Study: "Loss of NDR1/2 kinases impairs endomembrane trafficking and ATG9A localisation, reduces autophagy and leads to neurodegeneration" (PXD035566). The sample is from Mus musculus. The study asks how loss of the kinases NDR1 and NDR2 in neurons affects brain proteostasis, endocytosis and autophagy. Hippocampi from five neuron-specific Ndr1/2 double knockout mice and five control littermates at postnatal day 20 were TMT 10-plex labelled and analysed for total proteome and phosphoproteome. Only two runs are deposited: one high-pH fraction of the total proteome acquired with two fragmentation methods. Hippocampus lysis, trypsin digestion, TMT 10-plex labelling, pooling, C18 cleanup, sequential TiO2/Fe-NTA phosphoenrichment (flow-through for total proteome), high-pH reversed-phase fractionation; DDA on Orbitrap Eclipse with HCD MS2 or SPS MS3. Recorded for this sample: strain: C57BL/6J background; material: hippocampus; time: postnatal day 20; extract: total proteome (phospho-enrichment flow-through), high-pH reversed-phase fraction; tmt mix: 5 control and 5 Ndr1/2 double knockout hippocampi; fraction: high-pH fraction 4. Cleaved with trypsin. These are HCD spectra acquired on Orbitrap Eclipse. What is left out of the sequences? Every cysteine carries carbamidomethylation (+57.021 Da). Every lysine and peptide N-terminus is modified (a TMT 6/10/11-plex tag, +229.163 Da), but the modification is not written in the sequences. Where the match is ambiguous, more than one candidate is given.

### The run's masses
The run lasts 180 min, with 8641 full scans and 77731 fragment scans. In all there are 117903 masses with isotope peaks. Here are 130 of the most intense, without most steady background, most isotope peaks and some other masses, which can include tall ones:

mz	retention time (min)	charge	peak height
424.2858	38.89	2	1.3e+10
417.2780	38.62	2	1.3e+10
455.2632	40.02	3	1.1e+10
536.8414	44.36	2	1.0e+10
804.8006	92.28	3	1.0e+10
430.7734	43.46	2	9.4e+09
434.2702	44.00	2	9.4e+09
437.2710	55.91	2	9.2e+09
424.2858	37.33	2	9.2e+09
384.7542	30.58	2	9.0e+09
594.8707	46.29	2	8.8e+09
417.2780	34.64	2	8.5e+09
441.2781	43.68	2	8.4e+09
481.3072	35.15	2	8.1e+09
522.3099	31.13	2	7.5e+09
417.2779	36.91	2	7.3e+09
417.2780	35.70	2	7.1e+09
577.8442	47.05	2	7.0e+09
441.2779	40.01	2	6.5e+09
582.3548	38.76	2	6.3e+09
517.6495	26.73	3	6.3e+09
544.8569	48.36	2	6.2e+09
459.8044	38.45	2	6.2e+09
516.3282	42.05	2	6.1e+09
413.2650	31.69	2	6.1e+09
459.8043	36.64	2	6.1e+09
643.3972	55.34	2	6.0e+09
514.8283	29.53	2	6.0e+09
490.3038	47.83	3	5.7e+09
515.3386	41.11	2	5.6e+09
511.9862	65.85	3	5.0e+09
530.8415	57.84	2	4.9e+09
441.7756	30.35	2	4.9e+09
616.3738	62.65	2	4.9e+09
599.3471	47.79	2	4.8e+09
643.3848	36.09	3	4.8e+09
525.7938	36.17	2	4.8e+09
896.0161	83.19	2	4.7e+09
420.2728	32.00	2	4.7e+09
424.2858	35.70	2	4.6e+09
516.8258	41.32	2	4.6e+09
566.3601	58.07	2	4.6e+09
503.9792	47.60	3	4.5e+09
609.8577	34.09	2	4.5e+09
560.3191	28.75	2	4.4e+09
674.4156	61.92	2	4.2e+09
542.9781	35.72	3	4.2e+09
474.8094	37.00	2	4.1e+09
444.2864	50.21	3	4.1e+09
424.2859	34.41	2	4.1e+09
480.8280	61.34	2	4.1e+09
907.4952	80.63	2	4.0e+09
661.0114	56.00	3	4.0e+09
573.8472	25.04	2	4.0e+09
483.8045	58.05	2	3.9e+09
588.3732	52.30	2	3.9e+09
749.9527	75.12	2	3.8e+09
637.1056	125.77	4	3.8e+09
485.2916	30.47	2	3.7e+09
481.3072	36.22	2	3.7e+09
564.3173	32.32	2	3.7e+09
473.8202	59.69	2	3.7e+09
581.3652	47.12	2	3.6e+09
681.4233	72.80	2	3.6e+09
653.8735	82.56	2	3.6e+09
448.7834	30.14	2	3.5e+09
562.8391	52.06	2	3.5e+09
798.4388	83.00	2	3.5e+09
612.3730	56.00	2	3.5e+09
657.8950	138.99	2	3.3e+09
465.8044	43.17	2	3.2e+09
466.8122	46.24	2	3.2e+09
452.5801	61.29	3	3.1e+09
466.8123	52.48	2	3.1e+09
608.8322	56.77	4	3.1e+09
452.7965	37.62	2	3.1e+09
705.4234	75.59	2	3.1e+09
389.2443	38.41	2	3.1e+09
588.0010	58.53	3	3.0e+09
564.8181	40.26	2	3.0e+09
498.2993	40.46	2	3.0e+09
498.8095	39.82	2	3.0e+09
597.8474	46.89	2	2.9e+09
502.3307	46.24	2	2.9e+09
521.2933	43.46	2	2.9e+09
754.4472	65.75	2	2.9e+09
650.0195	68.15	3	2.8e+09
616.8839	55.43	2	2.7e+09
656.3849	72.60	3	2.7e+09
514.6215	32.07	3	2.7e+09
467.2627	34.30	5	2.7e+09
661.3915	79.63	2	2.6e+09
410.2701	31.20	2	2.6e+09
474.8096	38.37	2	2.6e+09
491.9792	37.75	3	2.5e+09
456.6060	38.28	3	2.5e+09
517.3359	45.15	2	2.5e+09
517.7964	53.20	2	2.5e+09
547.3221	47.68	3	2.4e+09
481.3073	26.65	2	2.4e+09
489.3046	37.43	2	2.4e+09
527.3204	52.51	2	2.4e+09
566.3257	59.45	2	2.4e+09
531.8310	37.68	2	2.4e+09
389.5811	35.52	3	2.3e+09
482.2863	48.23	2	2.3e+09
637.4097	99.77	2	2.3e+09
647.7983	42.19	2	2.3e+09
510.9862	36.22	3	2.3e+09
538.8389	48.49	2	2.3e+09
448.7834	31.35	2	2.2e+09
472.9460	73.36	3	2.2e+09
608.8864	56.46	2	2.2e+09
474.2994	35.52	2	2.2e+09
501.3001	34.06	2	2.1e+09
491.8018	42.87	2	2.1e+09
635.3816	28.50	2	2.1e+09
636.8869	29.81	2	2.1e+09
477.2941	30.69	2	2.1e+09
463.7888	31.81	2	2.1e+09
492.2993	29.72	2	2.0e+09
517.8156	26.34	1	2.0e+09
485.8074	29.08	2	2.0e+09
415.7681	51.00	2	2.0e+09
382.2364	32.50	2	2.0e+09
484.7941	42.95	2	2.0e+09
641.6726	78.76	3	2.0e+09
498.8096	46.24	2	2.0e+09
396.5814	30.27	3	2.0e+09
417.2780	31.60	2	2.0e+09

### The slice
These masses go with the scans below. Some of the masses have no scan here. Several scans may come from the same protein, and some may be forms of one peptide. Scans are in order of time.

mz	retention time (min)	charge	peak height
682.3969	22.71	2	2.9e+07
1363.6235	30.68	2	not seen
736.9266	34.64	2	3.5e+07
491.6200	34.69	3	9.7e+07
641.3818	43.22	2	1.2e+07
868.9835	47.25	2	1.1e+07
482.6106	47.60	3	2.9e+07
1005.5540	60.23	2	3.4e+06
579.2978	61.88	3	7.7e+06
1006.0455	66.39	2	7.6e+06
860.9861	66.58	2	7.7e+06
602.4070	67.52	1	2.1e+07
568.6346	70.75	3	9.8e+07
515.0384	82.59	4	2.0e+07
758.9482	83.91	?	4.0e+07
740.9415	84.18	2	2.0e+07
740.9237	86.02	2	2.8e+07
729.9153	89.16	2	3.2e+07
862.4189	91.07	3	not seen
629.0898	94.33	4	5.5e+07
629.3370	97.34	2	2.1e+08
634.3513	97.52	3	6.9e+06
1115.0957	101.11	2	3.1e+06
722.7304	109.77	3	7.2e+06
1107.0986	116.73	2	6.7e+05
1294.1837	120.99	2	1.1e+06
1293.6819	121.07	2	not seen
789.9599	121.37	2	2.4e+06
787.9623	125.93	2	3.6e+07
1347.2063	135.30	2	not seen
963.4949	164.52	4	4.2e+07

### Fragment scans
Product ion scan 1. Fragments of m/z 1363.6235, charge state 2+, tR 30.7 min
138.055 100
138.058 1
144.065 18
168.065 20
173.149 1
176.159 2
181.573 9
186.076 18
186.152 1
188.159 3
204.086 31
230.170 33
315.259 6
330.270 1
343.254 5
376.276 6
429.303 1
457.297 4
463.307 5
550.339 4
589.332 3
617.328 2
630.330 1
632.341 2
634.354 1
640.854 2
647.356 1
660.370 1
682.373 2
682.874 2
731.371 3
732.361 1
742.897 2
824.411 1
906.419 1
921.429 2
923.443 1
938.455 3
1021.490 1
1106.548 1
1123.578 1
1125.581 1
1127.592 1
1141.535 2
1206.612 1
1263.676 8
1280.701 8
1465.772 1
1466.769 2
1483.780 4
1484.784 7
Peptide matches:
#1 INCNSSK with an N-glycan of about 1445 Da, composition not settled, taking the precursor as the M+1 isotope peak [high]
Protein: Neurexin-1 (Nrxn1, Q9CS84) (or a close relative)
Peak identities: 138.055 HexNAc fragment oxonium, 144.065 HexNAc fragment oxonium, 168.065 HexNAc-2H2O oxonium, 186.076 HexNAc-H2O oxonium, 204.086 HexNAc oxonium, 230.170 intact tag, 315.259 a1+, 343.254 b1+, 376.276 y1+, 429.303 a2+, 457.297 b2+, 463.307 y2+, 550.339 y3+, 589.332 a3+, 617.328 b3+, 640.854 Y0++, 647.356 y4-NH3+, 731.371 b4+, 824.411 y5+, 921.429 y6-NH3+, 938.455 y6+, 1280.701 Y0+, 1483.780 Y1+, 1484.784 Y1+ M+1

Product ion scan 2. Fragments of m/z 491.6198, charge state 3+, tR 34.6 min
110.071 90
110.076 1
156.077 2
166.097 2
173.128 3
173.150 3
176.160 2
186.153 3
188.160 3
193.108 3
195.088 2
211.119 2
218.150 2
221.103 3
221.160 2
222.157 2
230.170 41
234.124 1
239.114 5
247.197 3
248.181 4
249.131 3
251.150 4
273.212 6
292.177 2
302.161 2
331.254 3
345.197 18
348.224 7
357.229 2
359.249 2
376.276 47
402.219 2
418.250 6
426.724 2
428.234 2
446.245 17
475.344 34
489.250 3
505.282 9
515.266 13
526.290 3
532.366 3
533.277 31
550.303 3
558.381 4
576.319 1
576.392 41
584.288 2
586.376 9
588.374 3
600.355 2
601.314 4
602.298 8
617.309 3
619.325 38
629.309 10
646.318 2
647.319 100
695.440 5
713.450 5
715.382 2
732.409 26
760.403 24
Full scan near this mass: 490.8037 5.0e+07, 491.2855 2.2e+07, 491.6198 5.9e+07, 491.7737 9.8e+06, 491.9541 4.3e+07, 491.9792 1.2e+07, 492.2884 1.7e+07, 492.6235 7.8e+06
Peptide matches:
#1 DTSNLHTVK [very high]
Protein: Neurexin-1 (Nrxn1, Q9CS84)
Peak identities: 110.071 immonium H, 211.119 internal HT-CO, 221.103 internal HT-H2O, 230.170 intact tag, 239.114 internal HT, 251.150 internal LH, 345.197 b1+, 348.224 y4-H2O++, 357.229 y4++, 359.249 y1-NH3+, 376.276 y1+, 418.250 a2+, 428.234 b2-H2O+, 446.245 b2+, 475.344 y2+, 505.282 a3+, 515.266 b3-H2O+, 533.277 b3+, 558.381 y3-H2O+, 576.392 y3+, 619.325 a4+, 629.309 b4-H2O+, 647.319 b4+, 695.440 y4-H2O+, 713.450 y4+, 732.409 a5+, 760.403 b5+

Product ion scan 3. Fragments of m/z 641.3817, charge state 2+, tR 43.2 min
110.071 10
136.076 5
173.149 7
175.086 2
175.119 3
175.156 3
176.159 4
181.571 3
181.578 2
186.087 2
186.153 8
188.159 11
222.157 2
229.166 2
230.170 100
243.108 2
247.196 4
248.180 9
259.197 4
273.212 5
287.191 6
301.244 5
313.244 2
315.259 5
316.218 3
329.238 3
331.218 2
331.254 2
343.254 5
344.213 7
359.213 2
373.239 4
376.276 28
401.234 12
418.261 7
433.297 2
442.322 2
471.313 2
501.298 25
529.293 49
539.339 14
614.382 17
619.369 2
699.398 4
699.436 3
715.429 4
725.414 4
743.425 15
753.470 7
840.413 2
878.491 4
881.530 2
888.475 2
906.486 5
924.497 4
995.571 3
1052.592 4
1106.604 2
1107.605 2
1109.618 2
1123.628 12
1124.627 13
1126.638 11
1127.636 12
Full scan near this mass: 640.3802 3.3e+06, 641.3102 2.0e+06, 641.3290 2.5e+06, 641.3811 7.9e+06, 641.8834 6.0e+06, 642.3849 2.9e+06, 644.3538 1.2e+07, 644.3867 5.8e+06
Peptide matches:
#1 GGGQITYK [very high]
Protein: Neurexin-1 (Nrxn1, Q9CS84)
Peak identities: 136.076 immonium Y, 230.170 intact tag, 243.108 internal GGQ, 259.197 a1+, 287.191 b1+, 316.218 a2+, 344.213 b2+, 373.239 a3+, 376.276 y1+, 401.234 b3+, 501.298 a4+, 529.293 b4+, 539.339 y2+, 715.429 a6+, 725.414 b6-H2O+, 743.425 b6+, 753.470 y4+, 878.491 a7+, 881.530 y5+, 888.475 b7-H2O+, 906.486 b7+, 995.571 y7+

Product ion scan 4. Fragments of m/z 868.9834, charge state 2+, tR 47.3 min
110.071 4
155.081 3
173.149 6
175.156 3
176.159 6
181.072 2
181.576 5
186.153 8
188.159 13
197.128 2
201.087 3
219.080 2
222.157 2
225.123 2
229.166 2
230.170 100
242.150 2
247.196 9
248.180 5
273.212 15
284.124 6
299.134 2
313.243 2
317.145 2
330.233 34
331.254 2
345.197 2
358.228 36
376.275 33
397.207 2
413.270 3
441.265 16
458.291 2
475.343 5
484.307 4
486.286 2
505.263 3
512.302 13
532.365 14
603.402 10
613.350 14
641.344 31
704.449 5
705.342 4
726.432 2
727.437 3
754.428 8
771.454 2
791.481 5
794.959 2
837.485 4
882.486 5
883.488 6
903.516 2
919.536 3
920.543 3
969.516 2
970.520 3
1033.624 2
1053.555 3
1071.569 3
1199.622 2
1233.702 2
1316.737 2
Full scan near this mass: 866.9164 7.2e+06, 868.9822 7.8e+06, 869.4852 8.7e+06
Peptide matches:
#1 QM[Oxidation]AEIQSTAGVK [very high]
Protein: Neurexin-1 (Nrxn1, Q9CS84)
Peak identities: 230.170 intact tag, 299.134 internal QST-H2O, 317.145 internal QST, 330.233 a1+, 358.228 b1+, 376.275 y1+, 441.265 b2-CH4SO+, 475.343 y2+, 505.263 b2+, 512.302 b3-CH4SO+, 532.365 y3+, 603.402 y4+, 641.344 b4-CH4SO+, 704.449 y5+, 705.342 b4+, 754.428 b5-CH4SO+, 791.481 y6+, 882.486 b6-CH4SO+, 919.536 y7+, 920.543 y7+ M+1, 969.516 b7-CH4SO+

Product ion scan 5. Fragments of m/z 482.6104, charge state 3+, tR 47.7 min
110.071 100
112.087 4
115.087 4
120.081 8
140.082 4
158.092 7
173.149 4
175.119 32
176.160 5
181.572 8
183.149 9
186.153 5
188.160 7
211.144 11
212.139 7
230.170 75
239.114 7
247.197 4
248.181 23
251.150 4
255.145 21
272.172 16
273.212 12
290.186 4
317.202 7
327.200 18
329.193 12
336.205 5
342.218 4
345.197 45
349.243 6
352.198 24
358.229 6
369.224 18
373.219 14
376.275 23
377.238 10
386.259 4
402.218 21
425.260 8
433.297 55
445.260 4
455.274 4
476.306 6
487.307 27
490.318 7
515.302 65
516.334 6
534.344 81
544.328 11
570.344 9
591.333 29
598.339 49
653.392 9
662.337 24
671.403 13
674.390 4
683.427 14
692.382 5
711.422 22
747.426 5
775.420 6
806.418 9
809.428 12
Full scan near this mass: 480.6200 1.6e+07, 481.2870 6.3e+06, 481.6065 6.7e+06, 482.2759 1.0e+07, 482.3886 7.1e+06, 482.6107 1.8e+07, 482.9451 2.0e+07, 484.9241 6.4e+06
Peptide matches:
#1 N[Deamidated]GLM[Oxidation]LHTGK [very high]
Protein: Neurexin-1 (Nrxn1, Q9CS84) (or a close relative)
Peak identities: 110.071 immonium H, 230.170 intact tag, 239.114 internal HT, 251.150 internal LH, 317.202 a1+, 327.200 y4-H2O++, 336.205 y4++, 345.197 b1+, 352.198 internal LHT, 376.275 y1+, 402.218 b2+, 433.297 y2+, 487.307 a3+, 515.302 b3+, 516.334 y3-H2O+, 534.344 y3+, 598.339 b4-CH4SO+, 653.392 y4-H2O+, 662.337 b4+, 671.403 y4+, 711.422 b5-CH4SO+, 747.426 a5+, 775.420 b5+

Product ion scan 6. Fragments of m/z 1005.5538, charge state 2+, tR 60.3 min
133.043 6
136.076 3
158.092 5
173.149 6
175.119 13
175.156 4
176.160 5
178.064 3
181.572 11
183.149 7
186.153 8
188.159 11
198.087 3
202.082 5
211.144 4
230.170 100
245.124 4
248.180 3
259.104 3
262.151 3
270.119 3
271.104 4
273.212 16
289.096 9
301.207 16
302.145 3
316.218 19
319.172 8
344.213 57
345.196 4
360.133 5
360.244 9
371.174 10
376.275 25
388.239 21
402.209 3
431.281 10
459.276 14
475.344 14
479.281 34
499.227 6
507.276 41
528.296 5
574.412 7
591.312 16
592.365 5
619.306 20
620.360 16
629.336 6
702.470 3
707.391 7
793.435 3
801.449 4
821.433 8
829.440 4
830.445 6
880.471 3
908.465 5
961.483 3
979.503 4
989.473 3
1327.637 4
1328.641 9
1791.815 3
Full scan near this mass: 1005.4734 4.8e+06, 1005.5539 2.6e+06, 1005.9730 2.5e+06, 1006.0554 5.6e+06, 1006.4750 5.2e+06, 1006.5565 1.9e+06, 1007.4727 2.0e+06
Peptide matches:
#1 NYISNSAQSNGAVVK [very high]
Protein: Neurexin-1 (Nrxn1, Q9CS84) (or a close relative)
Peak identities: 136.076 immonium Y, 230.170 intact tag, 259.104 internal SNG, 316.218 a1+, 344.213 b1+, 376.275 y1+, 475.344 y2+, 479.281 a2+, 507.276 b2+, 574.412 y3+, 592.365 a3+, 620.360 b3+, 702.470 y5+, 707.391 b4+, 793.435 a5+, 821.433 b5+, 880.471 a6+, 908.465 b6+, 979.503 b7+
Further peaks fit a co-eluting peptide: ASACPLCQAELNM[Oxidation]GSR (2+), giving 175.119 y1+, 262.151 y2+, 319.172 y3+, 388.239 b2+, 459.276 b3+, 619.306 b4+, 829.440 b6+, 989.473 b7+

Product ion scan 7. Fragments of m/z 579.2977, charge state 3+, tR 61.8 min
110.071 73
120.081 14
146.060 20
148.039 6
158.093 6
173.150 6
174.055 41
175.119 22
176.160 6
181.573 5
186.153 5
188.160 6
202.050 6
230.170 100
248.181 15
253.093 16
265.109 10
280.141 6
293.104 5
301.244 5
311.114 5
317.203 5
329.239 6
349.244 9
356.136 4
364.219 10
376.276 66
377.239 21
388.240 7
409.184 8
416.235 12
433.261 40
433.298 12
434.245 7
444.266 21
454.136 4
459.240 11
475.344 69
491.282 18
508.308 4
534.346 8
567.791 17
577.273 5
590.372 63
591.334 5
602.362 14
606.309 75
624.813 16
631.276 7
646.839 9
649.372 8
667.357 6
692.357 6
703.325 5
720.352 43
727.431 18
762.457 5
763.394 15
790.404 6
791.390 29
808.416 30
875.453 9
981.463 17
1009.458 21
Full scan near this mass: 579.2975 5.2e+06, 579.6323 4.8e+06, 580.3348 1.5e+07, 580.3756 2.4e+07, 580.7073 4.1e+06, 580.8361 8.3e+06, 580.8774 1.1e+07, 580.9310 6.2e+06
Peptide matches:
#1 FNDNAW[Dioxidation]HDVK [high]
Protein: Neurexin-1 (Nrxn1, Q9CS84) (or a close relative)
Peak identities: 110.071 immonium H, 120.081 immonium F, 230.170 intact tag, 253.093 internal HD, 349.244 a1+, 356.136 internal W[Dioxidation]H, 364.219 y4++, 376.276 y1+, 377.239 b1+, 475.344 y2+, 491.282 b2+, 590.372 y3+, 606.309 b3+, 631.276 b8++, 692.357 a4+, 703.325 b4-NH3+, 720.352 b4+, 727.431 y4+, 763.394 a5+, 791.390 b5+, 981.463 a6+, 1009.458 b6+

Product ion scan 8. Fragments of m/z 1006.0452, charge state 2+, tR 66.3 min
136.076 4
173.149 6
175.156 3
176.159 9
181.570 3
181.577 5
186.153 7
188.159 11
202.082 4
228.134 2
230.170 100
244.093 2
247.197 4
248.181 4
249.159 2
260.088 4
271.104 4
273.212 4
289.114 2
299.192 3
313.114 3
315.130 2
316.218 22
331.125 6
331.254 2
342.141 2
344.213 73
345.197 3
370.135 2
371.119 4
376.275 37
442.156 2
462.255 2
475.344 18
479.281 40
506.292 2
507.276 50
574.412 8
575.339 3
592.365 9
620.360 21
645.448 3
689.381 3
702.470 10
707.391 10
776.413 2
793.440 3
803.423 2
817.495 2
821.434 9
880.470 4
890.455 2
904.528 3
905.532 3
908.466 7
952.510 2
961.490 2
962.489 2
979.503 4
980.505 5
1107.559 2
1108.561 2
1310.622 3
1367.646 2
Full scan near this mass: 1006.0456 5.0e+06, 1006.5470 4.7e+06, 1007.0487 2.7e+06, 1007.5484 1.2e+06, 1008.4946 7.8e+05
Against scan 6, the neutral mass is about 0.98 Da heavier. The peaks in common include that scan's b4+, b5+, b6+, b7+, y1+, y2+, y3+ and y5+.
Peptide matches:
#1 NYISNSAQSN[Deamidated]GAVVK [very high]
Protein: Neurexin-1 (Nrxn1, Q9CS84) (or a close relative)
Peak identities: 136.076 immonium Y, 202.082 internal SN, 228.134 internal GAV, 230.170 intact tag, 244.093 internal N[Deamidated]GA, 260.088 internal SN[Deamidated]G, 271.104 internal SNS-H2O, 289.114 internal SNS, 313.114 internal QSN[Deamidated]-H2O, 316.218 a1+, 331.125 internal QSN[Deamidated], 344.213 b1+, 376.275 y1+, 475.344 y2+, 479.281 a2+, 507.276 b2+, 574.412 y3+, 592.365 a3+, 620.360 b3+, 645.448 y4+, 689.381 b4-H2O+, 702.470 y5+, 707.391 b4+, 793.440 a5+, 803.423 b5-H2O+, 817.495 y6+, 821.434 b5+, 880.470 a6+, 890.455 b6-H2O+, 904.528 y7+, 905.532 y7+ M+1, 908.466 b6+, 961.490 b7-H2O+, 962.489 b7-H2O+ M+1, 979.503 b7+, 980.505 b7+ M+1, 1107.559 b8+, 1108.561 b8+ M+1

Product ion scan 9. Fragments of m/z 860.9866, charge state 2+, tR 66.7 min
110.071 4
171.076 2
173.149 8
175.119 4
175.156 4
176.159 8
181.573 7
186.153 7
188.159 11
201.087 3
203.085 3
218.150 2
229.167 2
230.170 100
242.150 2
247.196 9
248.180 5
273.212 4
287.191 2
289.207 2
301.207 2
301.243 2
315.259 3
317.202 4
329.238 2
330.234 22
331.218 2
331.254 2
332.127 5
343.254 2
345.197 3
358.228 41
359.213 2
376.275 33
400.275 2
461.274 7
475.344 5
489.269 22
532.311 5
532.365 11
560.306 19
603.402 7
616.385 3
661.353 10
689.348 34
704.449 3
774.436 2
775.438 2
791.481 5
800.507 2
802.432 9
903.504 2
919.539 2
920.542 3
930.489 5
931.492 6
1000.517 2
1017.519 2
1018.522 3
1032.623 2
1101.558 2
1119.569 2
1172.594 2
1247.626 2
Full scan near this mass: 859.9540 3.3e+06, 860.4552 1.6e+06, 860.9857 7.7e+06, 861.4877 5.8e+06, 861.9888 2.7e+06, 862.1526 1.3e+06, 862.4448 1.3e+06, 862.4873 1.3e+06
Against scan 4, the neutral mass is about 15.99 Da lighter. Recurring here: scan 4's b1+, y1+, y2+, y3+, y4+, y5+, y6+ and y7+. Moved by the same mass: scan 4's b2+ to 489.269, b4+ to 689.348.
Peptide matches:
#1 QMAEIQSTAGVK [very high]
Protein: Neurexin-1 (Nrxn1, Q9CS84)
Peak identities: 201.087 internal AE, 203.085 internal MA, 230.170 intact tag, 242.150 internal IQ, 330.234 a1+, 332.127 internal MAE, 358.228 b1+, 376.275 y1+, 461.274 a2+, 475.344 y2+, 489.269 b2+, 532.311 a3+, 532.365 y3+, 560.306 b3+, 603.402 y4+, 661.353 a4+, 689.348 b4+, 704.449 y5+, 774.436 a5+, 791.481 y6+, 802.432 b5+, 919.539 y7+, 920.542 y7+ M+1, 930.489 b6+, 1017.519 b7+, 1032.623 y8+

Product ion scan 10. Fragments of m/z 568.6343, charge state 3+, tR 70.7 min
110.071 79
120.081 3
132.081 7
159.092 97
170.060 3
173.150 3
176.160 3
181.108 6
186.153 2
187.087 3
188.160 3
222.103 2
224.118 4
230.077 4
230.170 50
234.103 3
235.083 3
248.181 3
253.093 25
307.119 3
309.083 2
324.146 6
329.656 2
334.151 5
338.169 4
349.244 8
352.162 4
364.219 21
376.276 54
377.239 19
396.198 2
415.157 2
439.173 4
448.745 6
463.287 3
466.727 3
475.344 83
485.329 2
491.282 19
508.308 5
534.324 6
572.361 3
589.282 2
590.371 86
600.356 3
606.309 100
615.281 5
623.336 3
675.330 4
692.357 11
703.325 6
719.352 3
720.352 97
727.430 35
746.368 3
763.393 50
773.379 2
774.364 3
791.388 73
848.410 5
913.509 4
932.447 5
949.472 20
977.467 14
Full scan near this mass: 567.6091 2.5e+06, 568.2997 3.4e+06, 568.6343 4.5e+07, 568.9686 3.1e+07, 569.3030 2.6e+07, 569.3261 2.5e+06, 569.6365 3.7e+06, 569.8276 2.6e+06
Relative to scan 7, this peptide measures about 31.99 Da lighter. Recurring here: that scan's b3+, b4+, b5+, y1+, y2+, y3+, y4+ and y4++. Moved by the same mass, divided by the ion's charge: scan 7's b6+ to 977.467, b8++ to 615.281.
Peptide matches:
#1 FNDNAWHDVK [very high]
Protein: Neurexin-1 (Nrxn1, Q9CS84) (or a close relative)
Peak identities: 110.071 immonium H, 120.081 immonium F, 159.092 immonium W, 230.077 internal ND, 230.170 intact tag, 253.093 internal HD, 324.146 internal WH, 349.244 a1+, 352.162 internal HDV, 364.219 y4++, 376.276 y1+, 377.239 b1+, 415.157 internal NDNA, 439.173 internal WHD, 448.745 y5-NH3++, 463.287 a2+, 475.344 y2+, 491.282 b2+, 572.361 y3-H2O+, 589.282 b3-NH3+, 590.371 y3+, 606.309 b3+, 615.281 b8++, 692.357 a4+, 703.325 b4-NH3+, 720.352 b4+, 727.430 y4+, 763.393 a5+, 773.379 b5-H2O+, 774.364 b5-NH3+, 791.388 b5+, 913.509 y5+, 949.472 a6+, 977.467 b6+

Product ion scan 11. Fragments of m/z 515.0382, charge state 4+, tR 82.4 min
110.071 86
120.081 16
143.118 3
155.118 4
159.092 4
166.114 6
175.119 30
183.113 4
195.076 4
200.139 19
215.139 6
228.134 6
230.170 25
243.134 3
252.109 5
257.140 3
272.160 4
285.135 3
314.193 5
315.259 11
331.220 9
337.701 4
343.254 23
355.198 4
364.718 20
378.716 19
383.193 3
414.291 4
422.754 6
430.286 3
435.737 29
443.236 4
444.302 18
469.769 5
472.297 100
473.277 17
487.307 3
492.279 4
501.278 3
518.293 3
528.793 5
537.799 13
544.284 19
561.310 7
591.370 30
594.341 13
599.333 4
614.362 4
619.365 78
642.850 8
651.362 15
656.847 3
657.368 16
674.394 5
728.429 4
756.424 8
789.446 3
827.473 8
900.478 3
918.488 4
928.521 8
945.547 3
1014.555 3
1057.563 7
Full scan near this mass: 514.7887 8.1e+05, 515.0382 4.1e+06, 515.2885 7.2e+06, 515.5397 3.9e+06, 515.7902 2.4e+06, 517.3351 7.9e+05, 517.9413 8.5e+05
Peptide matches:
#1 LEFHNIETGIITERR [very high]
Protein: Neurexin-1 (Nrxn1, Q9CS84)
Peak identities: 110.071 immonium H, 120.081 immonium F, 166.114 y2++, 175.119 y1+, 200.139 internal NI-CO, 215.139 internal IT, 228.134 internal NI, 230.170 intact tag, 243.134 internal IE, 252.109 internal HN, 257.140 internal FH-CO, 272.160 internal TGI, 285.135 internal FH, 314.193 y2-NH3+, 315.259 a1+, 331.220 y2+, 337.701 y5++, 343.254 b1+, 378.716 b4++, 422.754 y7++, 435.737 b5++, 443.236 y3-NH3+, 444.302 a2+, 472.297 b2+, 473.277 y8++, 492.279 b6++, 528.793 y9-H2O++, 537.799 y9++, 544.284 y4-NH3+, 561.310 y4+, 591.370 a3+, 594.341 y10++, 619.365 b3+, 642.850 y11-NH3++, 651.362 y11++, 657.368 y5-NH3+, 674.394 y5+, 728.429 a4+, 756.424 b4+, 827.473 y7-NH3+, 928.521 y8-NH3+, 945.547 y8+, 1057.563 y9-NH3+

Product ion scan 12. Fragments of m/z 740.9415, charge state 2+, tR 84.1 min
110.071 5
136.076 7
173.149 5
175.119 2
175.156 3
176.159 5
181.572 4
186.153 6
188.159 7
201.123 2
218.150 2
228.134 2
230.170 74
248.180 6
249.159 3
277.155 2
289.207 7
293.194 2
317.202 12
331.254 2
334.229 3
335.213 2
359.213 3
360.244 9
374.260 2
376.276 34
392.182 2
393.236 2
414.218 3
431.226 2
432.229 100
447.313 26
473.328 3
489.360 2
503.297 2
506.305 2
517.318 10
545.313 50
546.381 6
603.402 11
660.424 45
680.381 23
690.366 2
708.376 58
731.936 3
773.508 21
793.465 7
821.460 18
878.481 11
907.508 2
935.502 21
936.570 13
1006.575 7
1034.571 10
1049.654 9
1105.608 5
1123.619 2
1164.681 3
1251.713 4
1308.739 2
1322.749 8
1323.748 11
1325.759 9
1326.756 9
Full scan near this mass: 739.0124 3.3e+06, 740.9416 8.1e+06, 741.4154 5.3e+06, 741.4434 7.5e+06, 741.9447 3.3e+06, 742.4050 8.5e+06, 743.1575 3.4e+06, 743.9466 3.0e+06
Peptide matches:
#1 SDLYIGGVAK [very high]
Protein: Neurexin-1 (Nrxn1, Q9CS84)
Peak identities: 136.076 immonium Y, 228.134 internal IGG, 230.170 intact tag, 249.159 internal LY-CO, 277.155 internal LY, 289.207 a1+, 317.202 b1+, 376.276 y1+, 392.182 internal DLY, 414.218 b2-H2O+, 432.229 b2+, 447.313 y2+, 517.318 a3+, 545.313 b3+, 546.381 y3+, 603.402 y4+, 660.424 y5+, 680.381 a4+, 690.366 b4-H2O+, 708.376 b4+, 731.936 p-H2O++, 773.508 y6+, 793.465 a5+, 821.460 b5+, 878.481 b6+, 907.508 a7+, 935.502 b7+, 936.570 y7+, 1006.575 a8+, 1034.571 b8+, 1049.654 y8+, 1105.608 b9+, 1164.681 y9+

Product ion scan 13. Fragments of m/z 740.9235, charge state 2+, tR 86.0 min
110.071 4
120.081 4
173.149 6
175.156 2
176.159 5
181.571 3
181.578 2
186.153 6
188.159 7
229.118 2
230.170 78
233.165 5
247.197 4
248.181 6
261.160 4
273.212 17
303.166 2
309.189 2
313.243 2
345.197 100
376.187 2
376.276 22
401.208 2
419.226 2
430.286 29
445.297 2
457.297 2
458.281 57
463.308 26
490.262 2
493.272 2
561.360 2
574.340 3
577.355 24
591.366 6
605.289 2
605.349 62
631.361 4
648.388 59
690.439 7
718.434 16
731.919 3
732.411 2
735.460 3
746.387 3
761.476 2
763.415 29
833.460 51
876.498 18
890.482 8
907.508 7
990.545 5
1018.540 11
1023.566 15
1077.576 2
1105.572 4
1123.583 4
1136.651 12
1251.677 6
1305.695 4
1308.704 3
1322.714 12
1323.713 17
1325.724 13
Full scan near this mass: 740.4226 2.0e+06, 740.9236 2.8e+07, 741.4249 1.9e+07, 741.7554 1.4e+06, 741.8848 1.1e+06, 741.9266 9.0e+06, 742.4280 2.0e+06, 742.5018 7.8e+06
Peptide matches:
#1 DLFIDGQSK [very high]
Protein: Neurexin-1 (Nrxn1, Q9CS84)
Peak identities: 120.081 immonium F, 229.118 internal ID, 230.170 intact tag, 233.165 internal LF-CO, 261.160 internal LF, 345.197 b1+, 376.187 internal FID, 376.276 y1+, 430.286 a2+, 445.297 y2-H2O+, 458.281 b2+, 463.308 y2+, 574.340 y3-NH3+, 577.355 a3+, 591.366 y3+, 605.349 b3+, 631.361 y4-NH3+, 648.388 y4+, 690.439 a4+, 718.434 b4+, 731.919 p-H2O++, 732.411 p-NH3++, 746.387 y5-NH3+, 763.415 y5+, 833.460 b5+, 876.498 y6+, 890.482 b6+, 990.545 a7+, 1018.540 b7+, 1023.566 y7+, 1077.576 a8+, 1105.572 b8+, 1136.651 y8+

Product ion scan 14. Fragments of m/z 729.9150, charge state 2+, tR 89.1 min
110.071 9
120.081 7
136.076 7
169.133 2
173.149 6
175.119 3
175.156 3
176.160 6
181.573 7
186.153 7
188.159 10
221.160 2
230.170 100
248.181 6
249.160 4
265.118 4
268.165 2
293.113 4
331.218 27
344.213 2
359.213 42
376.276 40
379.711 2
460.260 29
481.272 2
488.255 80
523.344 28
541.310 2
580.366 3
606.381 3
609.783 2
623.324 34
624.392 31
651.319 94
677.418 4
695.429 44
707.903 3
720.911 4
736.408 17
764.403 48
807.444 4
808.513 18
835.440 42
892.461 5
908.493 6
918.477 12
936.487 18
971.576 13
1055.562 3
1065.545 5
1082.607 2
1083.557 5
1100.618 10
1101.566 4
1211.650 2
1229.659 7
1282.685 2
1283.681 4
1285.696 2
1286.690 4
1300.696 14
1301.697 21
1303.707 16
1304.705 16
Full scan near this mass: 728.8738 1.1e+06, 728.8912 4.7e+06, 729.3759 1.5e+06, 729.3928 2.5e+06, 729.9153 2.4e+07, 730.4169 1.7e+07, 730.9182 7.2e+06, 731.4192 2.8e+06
Peptide matches:
#1 EEYIATFK [very high]
Protein: Neurexin-1 (Nrxn1, Q9CS84)
Peak identities: 120.081 immonium F, 136.076 immonium Y, 230.170 intact tag, 265.118 internal EY-CO, 293.113 internal EY, 331.218 a1+, 359.213 b1+, 376.276 y1+, 460.260 a2+, 488.255 b2+, 523.344 y2+, 606.381 y3-H2O+, 623.324 a3+, 624.392 y3+, 651.319 b3+, 677.418 y4-H2O+, 695.429 y4+, 720.911 p-H2O++, 736.408 a4+, 764.403 b4+, 807.444 a5+, 808.513 y5+, 835.440 b5+, 908.493 a6+, 918.477 b6-H2O+, 936.487 b6+, 971.576 y6+, 1055.562 a7+, 1065.545 b7-H2O+, 1082.607 y7-H2O+, 1083.557 b7+, 1100.618 y7+

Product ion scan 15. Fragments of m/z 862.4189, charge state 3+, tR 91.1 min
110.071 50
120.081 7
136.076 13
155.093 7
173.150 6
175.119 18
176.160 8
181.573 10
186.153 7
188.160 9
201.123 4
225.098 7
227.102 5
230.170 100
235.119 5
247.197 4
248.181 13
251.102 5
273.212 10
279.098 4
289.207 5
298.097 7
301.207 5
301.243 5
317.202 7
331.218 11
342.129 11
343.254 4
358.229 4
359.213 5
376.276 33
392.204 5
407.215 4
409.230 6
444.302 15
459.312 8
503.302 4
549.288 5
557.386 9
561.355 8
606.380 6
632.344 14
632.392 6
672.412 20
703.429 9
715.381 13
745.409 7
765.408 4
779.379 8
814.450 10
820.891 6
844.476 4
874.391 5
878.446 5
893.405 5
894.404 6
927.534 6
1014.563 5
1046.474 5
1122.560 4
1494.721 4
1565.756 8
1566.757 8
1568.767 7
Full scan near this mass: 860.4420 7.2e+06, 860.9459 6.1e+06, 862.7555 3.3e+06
Peptide matches:
#1 SCEREATVLSYDGSMFM[Oxidation]K [very low]
#2 SCEREATVLSYDGSM[Oxidation]FMK [very low]
The doubt is over which residue is modified.
Protein: Neurexin-1 (Nrxn1, Q9CS84), if the peptide is right
Peak identities, assuming the first: 120.081 immonium F, 136.076 immonium Y, 230.170 intact tag, 289.207 a1+, 317.202 b1+, 376.276 y1+, 459.312 y2-CH4SO+, 606.380 y3-CH4SO+, 820.891 b12++, 874.391 b5-NH3+, 1046.474 b7-NH3+

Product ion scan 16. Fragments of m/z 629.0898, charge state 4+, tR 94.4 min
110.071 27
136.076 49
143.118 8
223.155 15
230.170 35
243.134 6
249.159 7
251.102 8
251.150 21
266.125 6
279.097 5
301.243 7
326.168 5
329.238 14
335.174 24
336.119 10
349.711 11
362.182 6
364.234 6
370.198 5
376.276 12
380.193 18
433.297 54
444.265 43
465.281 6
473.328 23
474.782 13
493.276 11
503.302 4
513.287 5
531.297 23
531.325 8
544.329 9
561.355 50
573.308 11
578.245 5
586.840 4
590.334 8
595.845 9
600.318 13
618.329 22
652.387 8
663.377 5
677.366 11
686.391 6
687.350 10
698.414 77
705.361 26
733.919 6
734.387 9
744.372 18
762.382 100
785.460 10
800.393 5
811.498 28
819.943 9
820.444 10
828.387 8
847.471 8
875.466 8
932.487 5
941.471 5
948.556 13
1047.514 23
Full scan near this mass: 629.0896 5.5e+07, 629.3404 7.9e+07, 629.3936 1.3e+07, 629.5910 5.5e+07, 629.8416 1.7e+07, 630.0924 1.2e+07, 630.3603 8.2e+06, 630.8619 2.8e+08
Peptide matches:
#1 VDSSSGLGDYLELHIHQGK [very high]
Protein: Neurexin-1 (Nrxn1, Q9CS84)
Peak identities: 110.071 immonium H, 136.076 immonium Y, 223.155 internal LH-CO, 230.170 intact tag, 243.134 internal LE, 251.102 internal DY-CO, 251.150 internal LH, 266.125 internal HQ, 279.097 internal DY, 301.243 a1+, 329.238 b1+, 336.119 internal GDY, 349.711 y4++, 362.182 internal ELH-H2O, 364.234 internal LHI, 376.276 y1+, 380.193 internal ELH, 433.297 y2+, 444.265 b2+, 474.782 y6++, 493.276 internal LELH, 503.302 a3+, 513.287 b3-H2O+, 531.297 b3+, 531.325 y7++, 544.329 y3-NH3+, 561.355 y3+, 586.840 y8-H2O++, 590.334 a4+, 595.845 y8++, 600.318 b4-H2O+, 618.329 b4+, 652.387 y9++, 677.366 a5+, 687.350 b5-H2O+, 698.414 y4+, 705.361 b5+, 733.919 y10++, 734.387 a6+, 744.372 b6-H2O+, 762.382 b6+, 811.498 y5+, 819.943 y12++, 820.444 y12++ M+1, 847.471 a7+, 875.466 b7+, 932.487 b8+, 948.556 y6+, 1047.514 b9+

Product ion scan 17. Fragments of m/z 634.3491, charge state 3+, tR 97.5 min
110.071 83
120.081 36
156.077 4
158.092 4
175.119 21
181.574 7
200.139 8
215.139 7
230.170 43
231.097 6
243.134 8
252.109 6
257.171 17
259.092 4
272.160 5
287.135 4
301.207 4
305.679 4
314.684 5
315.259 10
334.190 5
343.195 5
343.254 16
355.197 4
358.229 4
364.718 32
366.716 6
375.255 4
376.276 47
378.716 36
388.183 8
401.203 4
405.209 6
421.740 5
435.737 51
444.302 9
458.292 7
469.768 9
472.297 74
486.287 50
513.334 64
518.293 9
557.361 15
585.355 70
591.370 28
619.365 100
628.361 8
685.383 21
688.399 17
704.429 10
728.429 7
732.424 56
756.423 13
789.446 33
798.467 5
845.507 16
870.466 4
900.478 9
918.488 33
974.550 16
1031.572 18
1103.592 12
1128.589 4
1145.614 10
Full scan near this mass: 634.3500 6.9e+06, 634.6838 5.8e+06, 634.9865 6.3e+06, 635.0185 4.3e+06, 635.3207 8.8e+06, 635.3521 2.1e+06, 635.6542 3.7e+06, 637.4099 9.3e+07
Compared with scan 11, this peptide measures about 156.10 Da lighter. Recurring here: that scan's b1+, b2+, b3+, b4+, b4++, b5++ and y1+. Moved by the same mass: scan 11's y4+ to 405.209 (y3+ here), y5+ to 518.293 (y4+ here), y8+ to 789.446 (y7+ here).
Peptide matches:
#1 LEFHNIETGIITER [very high]
Protein: Neurexin-1 (Nrxn1, Q9CS84)
Peak identities: 110.071 immonium H, 120.081 immonium F, 158.092 y1-NH3+, 175.119 y1+, 215.139 internal IT, 230.170 intact tag, 231.097 internal ET, 243.134 internal IE, 252.109 internal HN, 272.160 internal TGI, 287.135 y2-NH3+, 315.259 a1+, 343.254 b1+, 378.716 b4++, 388.183 y3-NH3+, 401.203 internal IETG, 405.209 y3+, 435.737 b5++, 444.302 a2+, 472.297 b2+, 518.293 y4+, 591.370 a3+, 619.365 b3+, 688.399 y6+, 728.429 a4+, 756.423 b4+, 789.446 y7+, 870.466 b5+, 900.478 y8-H2O+, 918.488 y8+, 1031.572 y9+, 1128.589 y10-NH3+, 1145.614 y10+

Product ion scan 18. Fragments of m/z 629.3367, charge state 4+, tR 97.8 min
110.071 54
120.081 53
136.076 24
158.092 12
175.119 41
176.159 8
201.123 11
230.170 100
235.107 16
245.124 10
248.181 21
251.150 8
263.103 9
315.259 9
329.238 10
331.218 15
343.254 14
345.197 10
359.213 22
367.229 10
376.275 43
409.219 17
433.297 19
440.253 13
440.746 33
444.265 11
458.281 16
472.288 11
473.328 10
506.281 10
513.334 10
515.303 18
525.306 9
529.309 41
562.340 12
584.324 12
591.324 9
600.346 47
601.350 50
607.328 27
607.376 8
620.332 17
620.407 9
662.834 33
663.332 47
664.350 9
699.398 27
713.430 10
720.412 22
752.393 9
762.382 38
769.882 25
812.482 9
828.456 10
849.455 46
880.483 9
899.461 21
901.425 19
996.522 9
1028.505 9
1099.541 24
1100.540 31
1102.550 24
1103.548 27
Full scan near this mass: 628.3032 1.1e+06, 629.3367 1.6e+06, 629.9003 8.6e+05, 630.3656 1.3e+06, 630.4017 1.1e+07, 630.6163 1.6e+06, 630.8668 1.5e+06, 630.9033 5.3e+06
Against scan 16, this peptide measures about 0.99 Da heavier. Shared peaks include scan 16's b1+, b2+, b6+, y1+ and y2+. Shifted by that mass: scan 16's y3+ to 562.340, y4+ to 699.398, y5+ to 812.482.
Peptide matches:
#1 VDSSSGLGDYLELHIHQ[Deamidated]GK [high]
Protein: Neurexin-1 (Nrxn1, Q9CS84)
Peak identities: 110.071 immonium H, 136.076 immonium Y, 230.170 intact tag, 329.238 b1+, 376.275 y1+, 433.297 y2+, 444.265 b2+, 562.340 y3+, 699.398 y4+, 762.382 b6+, 812.482 y5+, 899.461 b15-H2O++

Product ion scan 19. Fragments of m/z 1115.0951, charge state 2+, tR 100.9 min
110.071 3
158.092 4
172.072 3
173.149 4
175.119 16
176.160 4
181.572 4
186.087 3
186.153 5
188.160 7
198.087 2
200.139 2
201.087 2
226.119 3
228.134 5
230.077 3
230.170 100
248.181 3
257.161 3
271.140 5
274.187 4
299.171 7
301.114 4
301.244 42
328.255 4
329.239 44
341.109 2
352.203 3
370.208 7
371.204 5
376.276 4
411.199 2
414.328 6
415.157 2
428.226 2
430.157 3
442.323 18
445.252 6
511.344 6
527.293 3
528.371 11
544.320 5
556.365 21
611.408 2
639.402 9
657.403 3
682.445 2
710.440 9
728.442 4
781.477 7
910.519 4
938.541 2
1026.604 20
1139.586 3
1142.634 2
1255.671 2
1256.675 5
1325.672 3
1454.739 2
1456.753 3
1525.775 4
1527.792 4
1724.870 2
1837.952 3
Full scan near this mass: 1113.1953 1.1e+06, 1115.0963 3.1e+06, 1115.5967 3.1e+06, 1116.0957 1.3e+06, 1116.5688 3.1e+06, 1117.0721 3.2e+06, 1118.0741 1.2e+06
Peptide matches:
#1 VLNM[Oxidation]AAENDANIAIVGNVR [very high]
Protein: Neurexin-1 (Nrxn1, Q9CS84)
Peak identities: 158.092 y1-NH3+, 172.072 internal GN, 175.119 y1+, 186.087 internal AN, 200.139 internal LN-CO, 201.087 internal AE, 228.134 internal LN, 230.077 internal ND, 230.170 intact tag, 257.161 y2-NH3+, 271.140 internal VGN, 274.187 y2+, 299.171 internal ANI, 301.114 internal NDA, 301.244 a1+, 329.239 b1+, 370.208 internal ANIA, 371.204 y3-NH3+, 414.328 a2+, 415.157 internal NDAN, 428.226 y4-NH3+, 430.157 internal AEND, 442.323 b2+, 445.252 y4+, 527.293 y5-NH3+, 528.371 a3+, 544.320 y5+, 556.365 b3+, 639.402 b4-CH4SO+, 657.403 y6+, 710.440 b5-CH4SO+, 728.442 y7+, 781.477 b6-CH4SO+, 910.519 b7-CH4SO+, 938.541 y9-NH3+, 1026.604 y10+, 1139.586 b9-CH4SO+, 1255.671 y12+

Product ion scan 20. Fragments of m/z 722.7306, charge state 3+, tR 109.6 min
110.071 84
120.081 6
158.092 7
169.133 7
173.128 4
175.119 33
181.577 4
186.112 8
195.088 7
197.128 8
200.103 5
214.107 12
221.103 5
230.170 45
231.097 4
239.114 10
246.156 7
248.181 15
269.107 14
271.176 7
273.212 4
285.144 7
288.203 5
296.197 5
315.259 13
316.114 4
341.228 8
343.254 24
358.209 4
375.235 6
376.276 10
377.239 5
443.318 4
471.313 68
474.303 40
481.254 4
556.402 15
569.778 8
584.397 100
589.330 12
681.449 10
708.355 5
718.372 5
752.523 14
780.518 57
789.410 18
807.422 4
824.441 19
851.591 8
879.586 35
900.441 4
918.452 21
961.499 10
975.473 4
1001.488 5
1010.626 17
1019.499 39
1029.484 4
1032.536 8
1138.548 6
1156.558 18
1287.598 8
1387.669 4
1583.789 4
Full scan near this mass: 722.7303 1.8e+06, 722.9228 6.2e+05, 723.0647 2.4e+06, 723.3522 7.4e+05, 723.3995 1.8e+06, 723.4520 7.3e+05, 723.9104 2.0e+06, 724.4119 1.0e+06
Peptide matches:
#1 IQLPVVMHTEAEDVSLR [very high]
Protein: Neurexin-1 (Nrxn1, Q9CS84)
Peak identities: 110.071 immonium H, 158.092 y1-NH3+, 169.133 internal PV-CO, 175.119 y1+, 197.128 internal PV, 221.103 internal HT-H2O, 230.170 intact tag, 231.097 internal TE, 239.114 internal HT, 269.107 internal MH, 271.176 y2-NH3+, 288.203 y2+, 296.197 internal PVV, 315.259 a1+, 316.114 internal AED, 343.254 b1+, 358.209 y3-NH3+, 375.235 y3+, 443.318 a2+, 471.313 b2+, 474.303 y4+, 556.402 a3+, 569.778 y10-H2O++, 584.397 b3+, 589.330 y5+, 681.449 b4+, 718.372 y6+, 752.523 a5+, 780.518 b5+, 789.410 y7+, 851.591 a6+, 879.586 b6+, 900.441 y8-H2O+, 918.452 y8+, 1001.488 y9-H2O+, 1010.626 b7+, 1019.499 y9+, 1138.548 y10-H2O+, 1156.558 y10+, 1287.598 y11+

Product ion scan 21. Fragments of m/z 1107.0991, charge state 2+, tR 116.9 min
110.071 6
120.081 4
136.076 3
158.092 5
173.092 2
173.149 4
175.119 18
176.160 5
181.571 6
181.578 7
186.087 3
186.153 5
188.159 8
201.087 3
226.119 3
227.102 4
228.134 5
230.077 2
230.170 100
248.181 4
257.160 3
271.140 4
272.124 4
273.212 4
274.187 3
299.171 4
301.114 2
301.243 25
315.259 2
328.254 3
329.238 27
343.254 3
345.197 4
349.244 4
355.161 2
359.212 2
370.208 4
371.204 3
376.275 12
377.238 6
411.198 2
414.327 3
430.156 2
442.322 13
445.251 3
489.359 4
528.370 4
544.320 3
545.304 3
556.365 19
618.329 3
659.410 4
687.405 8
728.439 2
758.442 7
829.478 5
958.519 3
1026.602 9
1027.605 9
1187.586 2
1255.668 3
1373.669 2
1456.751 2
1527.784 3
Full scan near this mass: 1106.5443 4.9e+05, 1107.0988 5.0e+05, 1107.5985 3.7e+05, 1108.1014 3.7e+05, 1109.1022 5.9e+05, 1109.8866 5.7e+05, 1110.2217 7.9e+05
Compared with scan 19, this peptide measures about 15.99 Da lighter. The peaks in common include scan 19's b3+, y1+, y2+, y4+, y5+, y7+, y10+ and y12+.
Peptide matches:
#1 VLNMAAENDANIAIVGNVR [very high]
Protein: Neurexin-1 (Nrxn1, Q9CS84)
Peak identities: 158.092 y1-NH3+, 175.119 y1+, 230.170 intact tag, 257.160 y2-NH3+, 271.140 internal VGN, 272.124 internal AAE, 274.187 y2+, 299.171 internal ANI, 301.114 internal NDA, 301.243 a1+, 329.238 b1+, 370.208 internal ANIA, 371.204 y3-NH3+, 414.327 a2+, 430.156 internal AEND, 442.322 b2+, 445.251 y4+, 528.370 a3+, 544.320 y5+, 556.365 b3+, 659.410 a4+, 687.405 b4+, 728.439 y7+, 758.442 b5+, 829.478 b6+, 958.519 b7+, 1026.602 y10+, 1027.605 y10+ M+1, 1187.586 b9+, 1255.668 y12+

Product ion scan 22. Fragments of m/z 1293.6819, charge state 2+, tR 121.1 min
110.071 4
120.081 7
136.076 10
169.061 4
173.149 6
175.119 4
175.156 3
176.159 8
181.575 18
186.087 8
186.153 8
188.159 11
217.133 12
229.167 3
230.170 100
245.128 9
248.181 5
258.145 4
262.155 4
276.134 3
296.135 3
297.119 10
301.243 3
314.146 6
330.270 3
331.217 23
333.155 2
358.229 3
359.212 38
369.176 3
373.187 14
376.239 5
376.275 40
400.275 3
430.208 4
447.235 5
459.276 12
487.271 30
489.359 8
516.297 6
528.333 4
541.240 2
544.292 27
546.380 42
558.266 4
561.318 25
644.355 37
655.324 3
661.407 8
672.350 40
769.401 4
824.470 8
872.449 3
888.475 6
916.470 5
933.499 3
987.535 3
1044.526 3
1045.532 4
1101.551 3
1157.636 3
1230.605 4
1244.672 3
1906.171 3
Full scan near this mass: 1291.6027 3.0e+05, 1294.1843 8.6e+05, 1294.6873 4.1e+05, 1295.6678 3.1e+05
Peptide matches:
#1 EQGQPFQGQLSGLYYN[Deamidated]GLK [very high]
Protein: Neurexin-1 (Nrxn1, Q9CS84)
Peak identities: 120.081 immonium F, 136.076 immonium Y, 186.087 internal QG, 217.133 internal PF-CO, 230.170 intact tag, 245.128 internal PF, 258.145 internal LSG, 276.134 internal FQ, 314.146 internal QGQ, 331.217 a1+, 333.155 internal FQG, 359.212 b1+, 373.187 internal QPF, 376.275 y1+, 430.208 internal GQPF, 459.276 a2+, 487.271 b2+, 489.359 y2+, 516.297 a3+, 544.292 b3+, 546.380 y3+, 558.266 internal PFQGQ, 644.355 a4+, 655.324 b4-NH3+, 661.407 y4+, 672.350 b4+, 769.401 b5+, 824.470 y5+, 888.475 a6+, 916.470 b6+, 987.535 y6+, 1044.526 b7+, 1101.551 b8+, 1157.636 y8+, 1244.672 y9+

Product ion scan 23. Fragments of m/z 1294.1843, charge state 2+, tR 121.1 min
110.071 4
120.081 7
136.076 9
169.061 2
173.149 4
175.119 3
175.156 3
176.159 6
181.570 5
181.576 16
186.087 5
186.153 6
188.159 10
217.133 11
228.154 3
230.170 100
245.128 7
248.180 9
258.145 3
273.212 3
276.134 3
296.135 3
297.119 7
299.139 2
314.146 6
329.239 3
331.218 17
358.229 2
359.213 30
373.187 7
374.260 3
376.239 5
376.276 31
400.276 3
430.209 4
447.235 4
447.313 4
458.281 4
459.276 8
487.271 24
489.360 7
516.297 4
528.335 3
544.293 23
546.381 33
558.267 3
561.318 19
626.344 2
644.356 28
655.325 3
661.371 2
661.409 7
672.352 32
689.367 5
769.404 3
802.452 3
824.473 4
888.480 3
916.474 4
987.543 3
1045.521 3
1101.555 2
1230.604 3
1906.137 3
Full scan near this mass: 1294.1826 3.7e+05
Peptide matches:
#1 EQGQPFQGQLSGLYYN[Deamidated]GLK picked at isotope +1 [high]
Protein: Neurexin-1 (Nrxn1, Q9CS84)
Peak identities: 120.081 immonium F, 136.076 immonium Y, 186.087 internal QG, 217.133 internal PF-CO, 230.170 intact tag, 245.128 internal PF, 258.145 internal LSG, 276.134 internal FQ, 314.146 internal QGQ, 331.218 a1+, 359.213 b1+, 373.187 internal QPF, 376.276 y1+, 430.209 internal GQPF, 459.276 a2+, 487.271 b2+, 489.360 y2+, 516.297 a3+, 544.293 b3+, 546.381 y3+, 558.267 internal PFQGQ, 644.356 a4+, 655.325 b4-NH3+, 661.409 y4+, 672.352 b4+, 769.404 b5+, 824.473 y5+, 888.480 a6+, 916.474 b6+, 987.543 y6+, 1101.555 b8+

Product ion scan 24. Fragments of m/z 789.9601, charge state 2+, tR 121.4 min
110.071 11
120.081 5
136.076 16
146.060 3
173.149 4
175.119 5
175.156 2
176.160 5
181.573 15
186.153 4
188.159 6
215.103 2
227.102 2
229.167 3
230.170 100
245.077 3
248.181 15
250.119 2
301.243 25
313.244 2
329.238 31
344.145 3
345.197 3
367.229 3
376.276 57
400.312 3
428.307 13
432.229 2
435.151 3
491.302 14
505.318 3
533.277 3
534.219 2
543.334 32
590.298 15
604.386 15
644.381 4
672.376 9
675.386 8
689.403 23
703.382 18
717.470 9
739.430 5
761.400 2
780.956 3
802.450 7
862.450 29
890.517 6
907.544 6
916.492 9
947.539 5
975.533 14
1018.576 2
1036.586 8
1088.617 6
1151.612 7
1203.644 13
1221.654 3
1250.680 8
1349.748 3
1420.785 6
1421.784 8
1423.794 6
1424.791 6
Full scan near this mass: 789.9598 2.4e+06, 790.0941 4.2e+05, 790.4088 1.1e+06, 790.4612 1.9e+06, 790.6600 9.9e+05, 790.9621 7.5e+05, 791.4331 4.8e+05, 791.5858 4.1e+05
Peptide matches:
#1 VVDEW[Trp->Kynurenin]LLDK [high]
Protein: Neurexin-1 (Nrxn1, Q9CS84) (or a close relative)
Peak identities: 215.103 internal VD, 230.170 intact tag, 245.077 internal DE, 301.243 a1+, 329.238 b1+, 344.145 internal VDE, 376.276 y1+, 400.312 a2+, 428.307 b2+, 435.151 internal DEW[Trp->Kynurenin], 491.302 y2+, 534.219 internal VDEW[Trp->Kynurenin], 543.334 b3+, 604.386 y3+, 644.381 a4+, 672.376 b4+, 717.470 y4+, 780.956 p-H2O++, 862.450 b5+, 890.517 y5-NH3+, 907.544 y5+, 947.539 a6+, 975.533 b6+, 1018.576 y6-H2O+, 1036.586 y6+, 1088.617 b7+, 1151.612 y7+, 1203.644 b8+, 1250.680 y8+

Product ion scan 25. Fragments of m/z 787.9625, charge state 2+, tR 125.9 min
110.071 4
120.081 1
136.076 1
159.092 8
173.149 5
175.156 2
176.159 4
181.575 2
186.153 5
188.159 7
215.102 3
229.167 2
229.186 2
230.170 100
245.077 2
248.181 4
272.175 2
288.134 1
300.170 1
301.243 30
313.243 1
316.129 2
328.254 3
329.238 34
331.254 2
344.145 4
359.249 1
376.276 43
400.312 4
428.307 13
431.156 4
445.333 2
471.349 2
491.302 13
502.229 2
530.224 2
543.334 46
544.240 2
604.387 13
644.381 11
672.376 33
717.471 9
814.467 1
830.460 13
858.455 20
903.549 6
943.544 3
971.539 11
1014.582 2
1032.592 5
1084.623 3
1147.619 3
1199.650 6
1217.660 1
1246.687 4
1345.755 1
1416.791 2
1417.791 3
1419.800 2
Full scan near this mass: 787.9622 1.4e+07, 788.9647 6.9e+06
Relative to scan 24, this peptide measures about 4.00 Da lighter. Shared peaks include that scan's b1+, b2+, b3+, b4+, y1+, y2+, y3+ and y4+. Shifted by that mass: scan 24's b5+ to 858.455, b6+ to 971.539, b7+ to 1084.623, b8+ to 1199.650, y5+ to 903.549.
Peptide matches:
#1 VVDEWLLDK [very high]
Protein: Neurexin-1 (Nrxn1, Q9CS84) (or a close relative)
Peak identities: 159.092 immonium W, 215.102 internal VD, 230.170 intact tag, 245.077 internal DE, 272.175 internal WL-CO, 288.134 internal EW-CO, 300.170 internal WL, 301.243 a1+, 316.129 internal EW, 329.238 b1+, 344.145 internal VDE, 359.249 y1-NH3+, 376.276 y1+, 400.312 a2+, 428.307 b2+, 431.156 internal DEW, 491.302 y2+, 530.224 internal VDEW, 543.334 b3+, 544.240 internal DEWL, 604.387 y3+, 644.381 a4+, 672.376 b4+, 717.471 y4+, 830.460 a5+, 858.455 b5+, 903.549 y5+, 943.544 a6+, 971.539 b6+, 1014.582 y6-H2O+, 1032.592 y6+, 1084.623 b7+, 1147.619 y7+, 1199.650 b8+, 1246.687 y8+

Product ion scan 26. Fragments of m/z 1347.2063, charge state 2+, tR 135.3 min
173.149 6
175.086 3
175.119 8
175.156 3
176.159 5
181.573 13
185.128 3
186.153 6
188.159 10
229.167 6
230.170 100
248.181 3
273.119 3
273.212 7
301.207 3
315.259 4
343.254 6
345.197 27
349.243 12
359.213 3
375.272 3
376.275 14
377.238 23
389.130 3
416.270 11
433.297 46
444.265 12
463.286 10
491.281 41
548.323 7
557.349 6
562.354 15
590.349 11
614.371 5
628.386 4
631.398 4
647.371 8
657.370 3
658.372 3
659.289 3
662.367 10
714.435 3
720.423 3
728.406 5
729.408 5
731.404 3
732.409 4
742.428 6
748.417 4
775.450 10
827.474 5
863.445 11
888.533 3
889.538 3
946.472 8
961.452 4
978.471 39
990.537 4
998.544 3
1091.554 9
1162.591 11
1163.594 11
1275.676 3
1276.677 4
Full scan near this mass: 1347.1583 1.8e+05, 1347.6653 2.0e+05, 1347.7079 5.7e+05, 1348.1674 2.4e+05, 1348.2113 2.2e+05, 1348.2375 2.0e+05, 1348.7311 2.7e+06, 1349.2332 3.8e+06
Peptide matches:
#1 FNVGTDDIAIEESNAIINDGK [very high]
Protein: Neurexin-1 (Nrxn1, Q9CS84)
Peak identities: 185.128 internal IA, 230.170 intact tag, 273.119 internal SNA, 349.243 a1+, 376.275 y1+, 377.238 b1+, 389.130 internal GTDD, 416.270 y2-NH3+, 433.297 y2+, 463.286 a2+, 491.281 b2+, 548.323 y3+, 562.354 a3+, 590.349 b3+, 647.371 b4+, 662.367 y4+, 720.423 a5+, 748.417 b5+, 775.450 y5+, 863.445 b6+, 888.533 y6+, 889.538 y6+ M+1, 961.452 b7-NH3+, 978.471 b7+, 1091.554 b8+, 1162.591 b9+, 1163.594 b9+ M+1, 1275.676 b10+, 1276.677 b10+ M+1

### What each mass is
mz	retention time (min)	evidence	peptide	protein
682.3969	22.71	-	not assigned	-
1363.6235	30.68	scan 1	INCNSSK with an N-glycan of about 1445 Da, composition not settled, taking the precursor as the M+1 isotope peak	Nrxn1 (or a close relative)
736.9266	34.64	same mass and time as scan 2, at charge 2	DTSNLHTVK	Nrxn1
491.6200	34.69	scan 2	DTSNLHTVK	Nrxn1
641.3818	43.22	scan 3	GGGQITYK	Nrxn1
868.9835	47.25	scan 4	QM[Oxidation]AEIQSTAGVK	Nrxn1
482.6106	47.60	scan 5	N[Deamidated]GLM[Oxidation]LHTGK	Nrxn1 (or a close relative)
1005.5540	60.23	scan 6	NYISNSAQSNGAVVK	Nrxn1 (or a close relative)
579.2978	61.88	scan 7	FNDNAW[Dioxidation]HDVK	Nrxn1 (or a close relative)
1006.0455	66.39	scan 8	NYISNSAQSN[Deamidated]GAVVK	Nrxn1 (or a close relative)
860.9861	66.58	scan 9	QMAEIQSTAGVK	Nrxn1
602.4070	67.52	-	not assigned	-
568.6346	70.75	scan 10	FNDNAWHDVK	Nrxn1 (or a close relative)
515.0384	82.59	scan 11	LEFHNIETGIITERR	Nrxn1
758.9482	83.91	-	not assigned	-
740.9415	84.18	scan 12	SDLYIGGVAK	Nrxn1
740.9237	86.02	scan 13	DLFIDGQSK	Nrxn1
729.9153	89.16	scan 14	EEYIATFK	Nrxn1
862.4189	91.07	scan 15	SCEREATVLSYDGSMFM[Oxidation]K (only a guess)	Nrxn1, if the peptide is right
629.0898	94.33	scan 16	VDSSSGLGDYLELHIHQGK	Nrxn1
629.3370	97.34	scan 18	VDSSSGLGDYLELHIHQ[Deamidated]GK	Nrxn1
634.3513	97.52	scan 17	LEFHNIETGIITER	Nrxn1
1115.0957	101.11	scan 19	VLNM[Oxidation]AAENDANIAIVGNVR	Nrxn1
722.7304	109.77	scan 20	IQLPVVMHTEAEDVSLR	Nrxn1
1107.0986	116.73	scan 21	VLNMAAENDANIAIVGNVR	Nrxn1
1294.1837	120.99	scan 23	EQGQPFQGQLSGLYYN[Deamidated]GLK picked at isotope +1	Nrxn1
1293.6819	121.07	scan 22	EQGQPFQGQLSGLYYN[Deamidated]GLK	Nrxn1
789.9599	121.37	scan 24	VVDEW[Trp->Kynurenin]LLDK	Nrxn1 (or a close relative)
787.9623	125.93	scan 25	VVDEWLLDK	Nrxn1 (or a close relative)
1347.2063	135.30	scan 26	FNVGTDDIAIEESNAIINDGK	Nrxn1
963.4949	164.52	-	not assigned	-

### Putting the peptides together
- Scans 1, 2, 3, 4, 5, 6, 7, 8, 9, 10, 11, 12, 13, 14, 16, 17, 18, 19, 20, 21, 22, 23, 24, 25 and 26: 18 peptides of Neurexin-1 (Nrxn1, Q9CS84). These scans cover residues 280-287, 318-326, 362-371, 653-661, 665-676, 736-752, 794-800, 849-863, 1003-1011, 1031-1040, 1138-1145, 1175-1193, 1198-1218, 1268-1276, 1295-1332 and 1477-1491 of its 1514 residues. 5 of the peptides could also come from a close relative. Scan 15 may belong here too.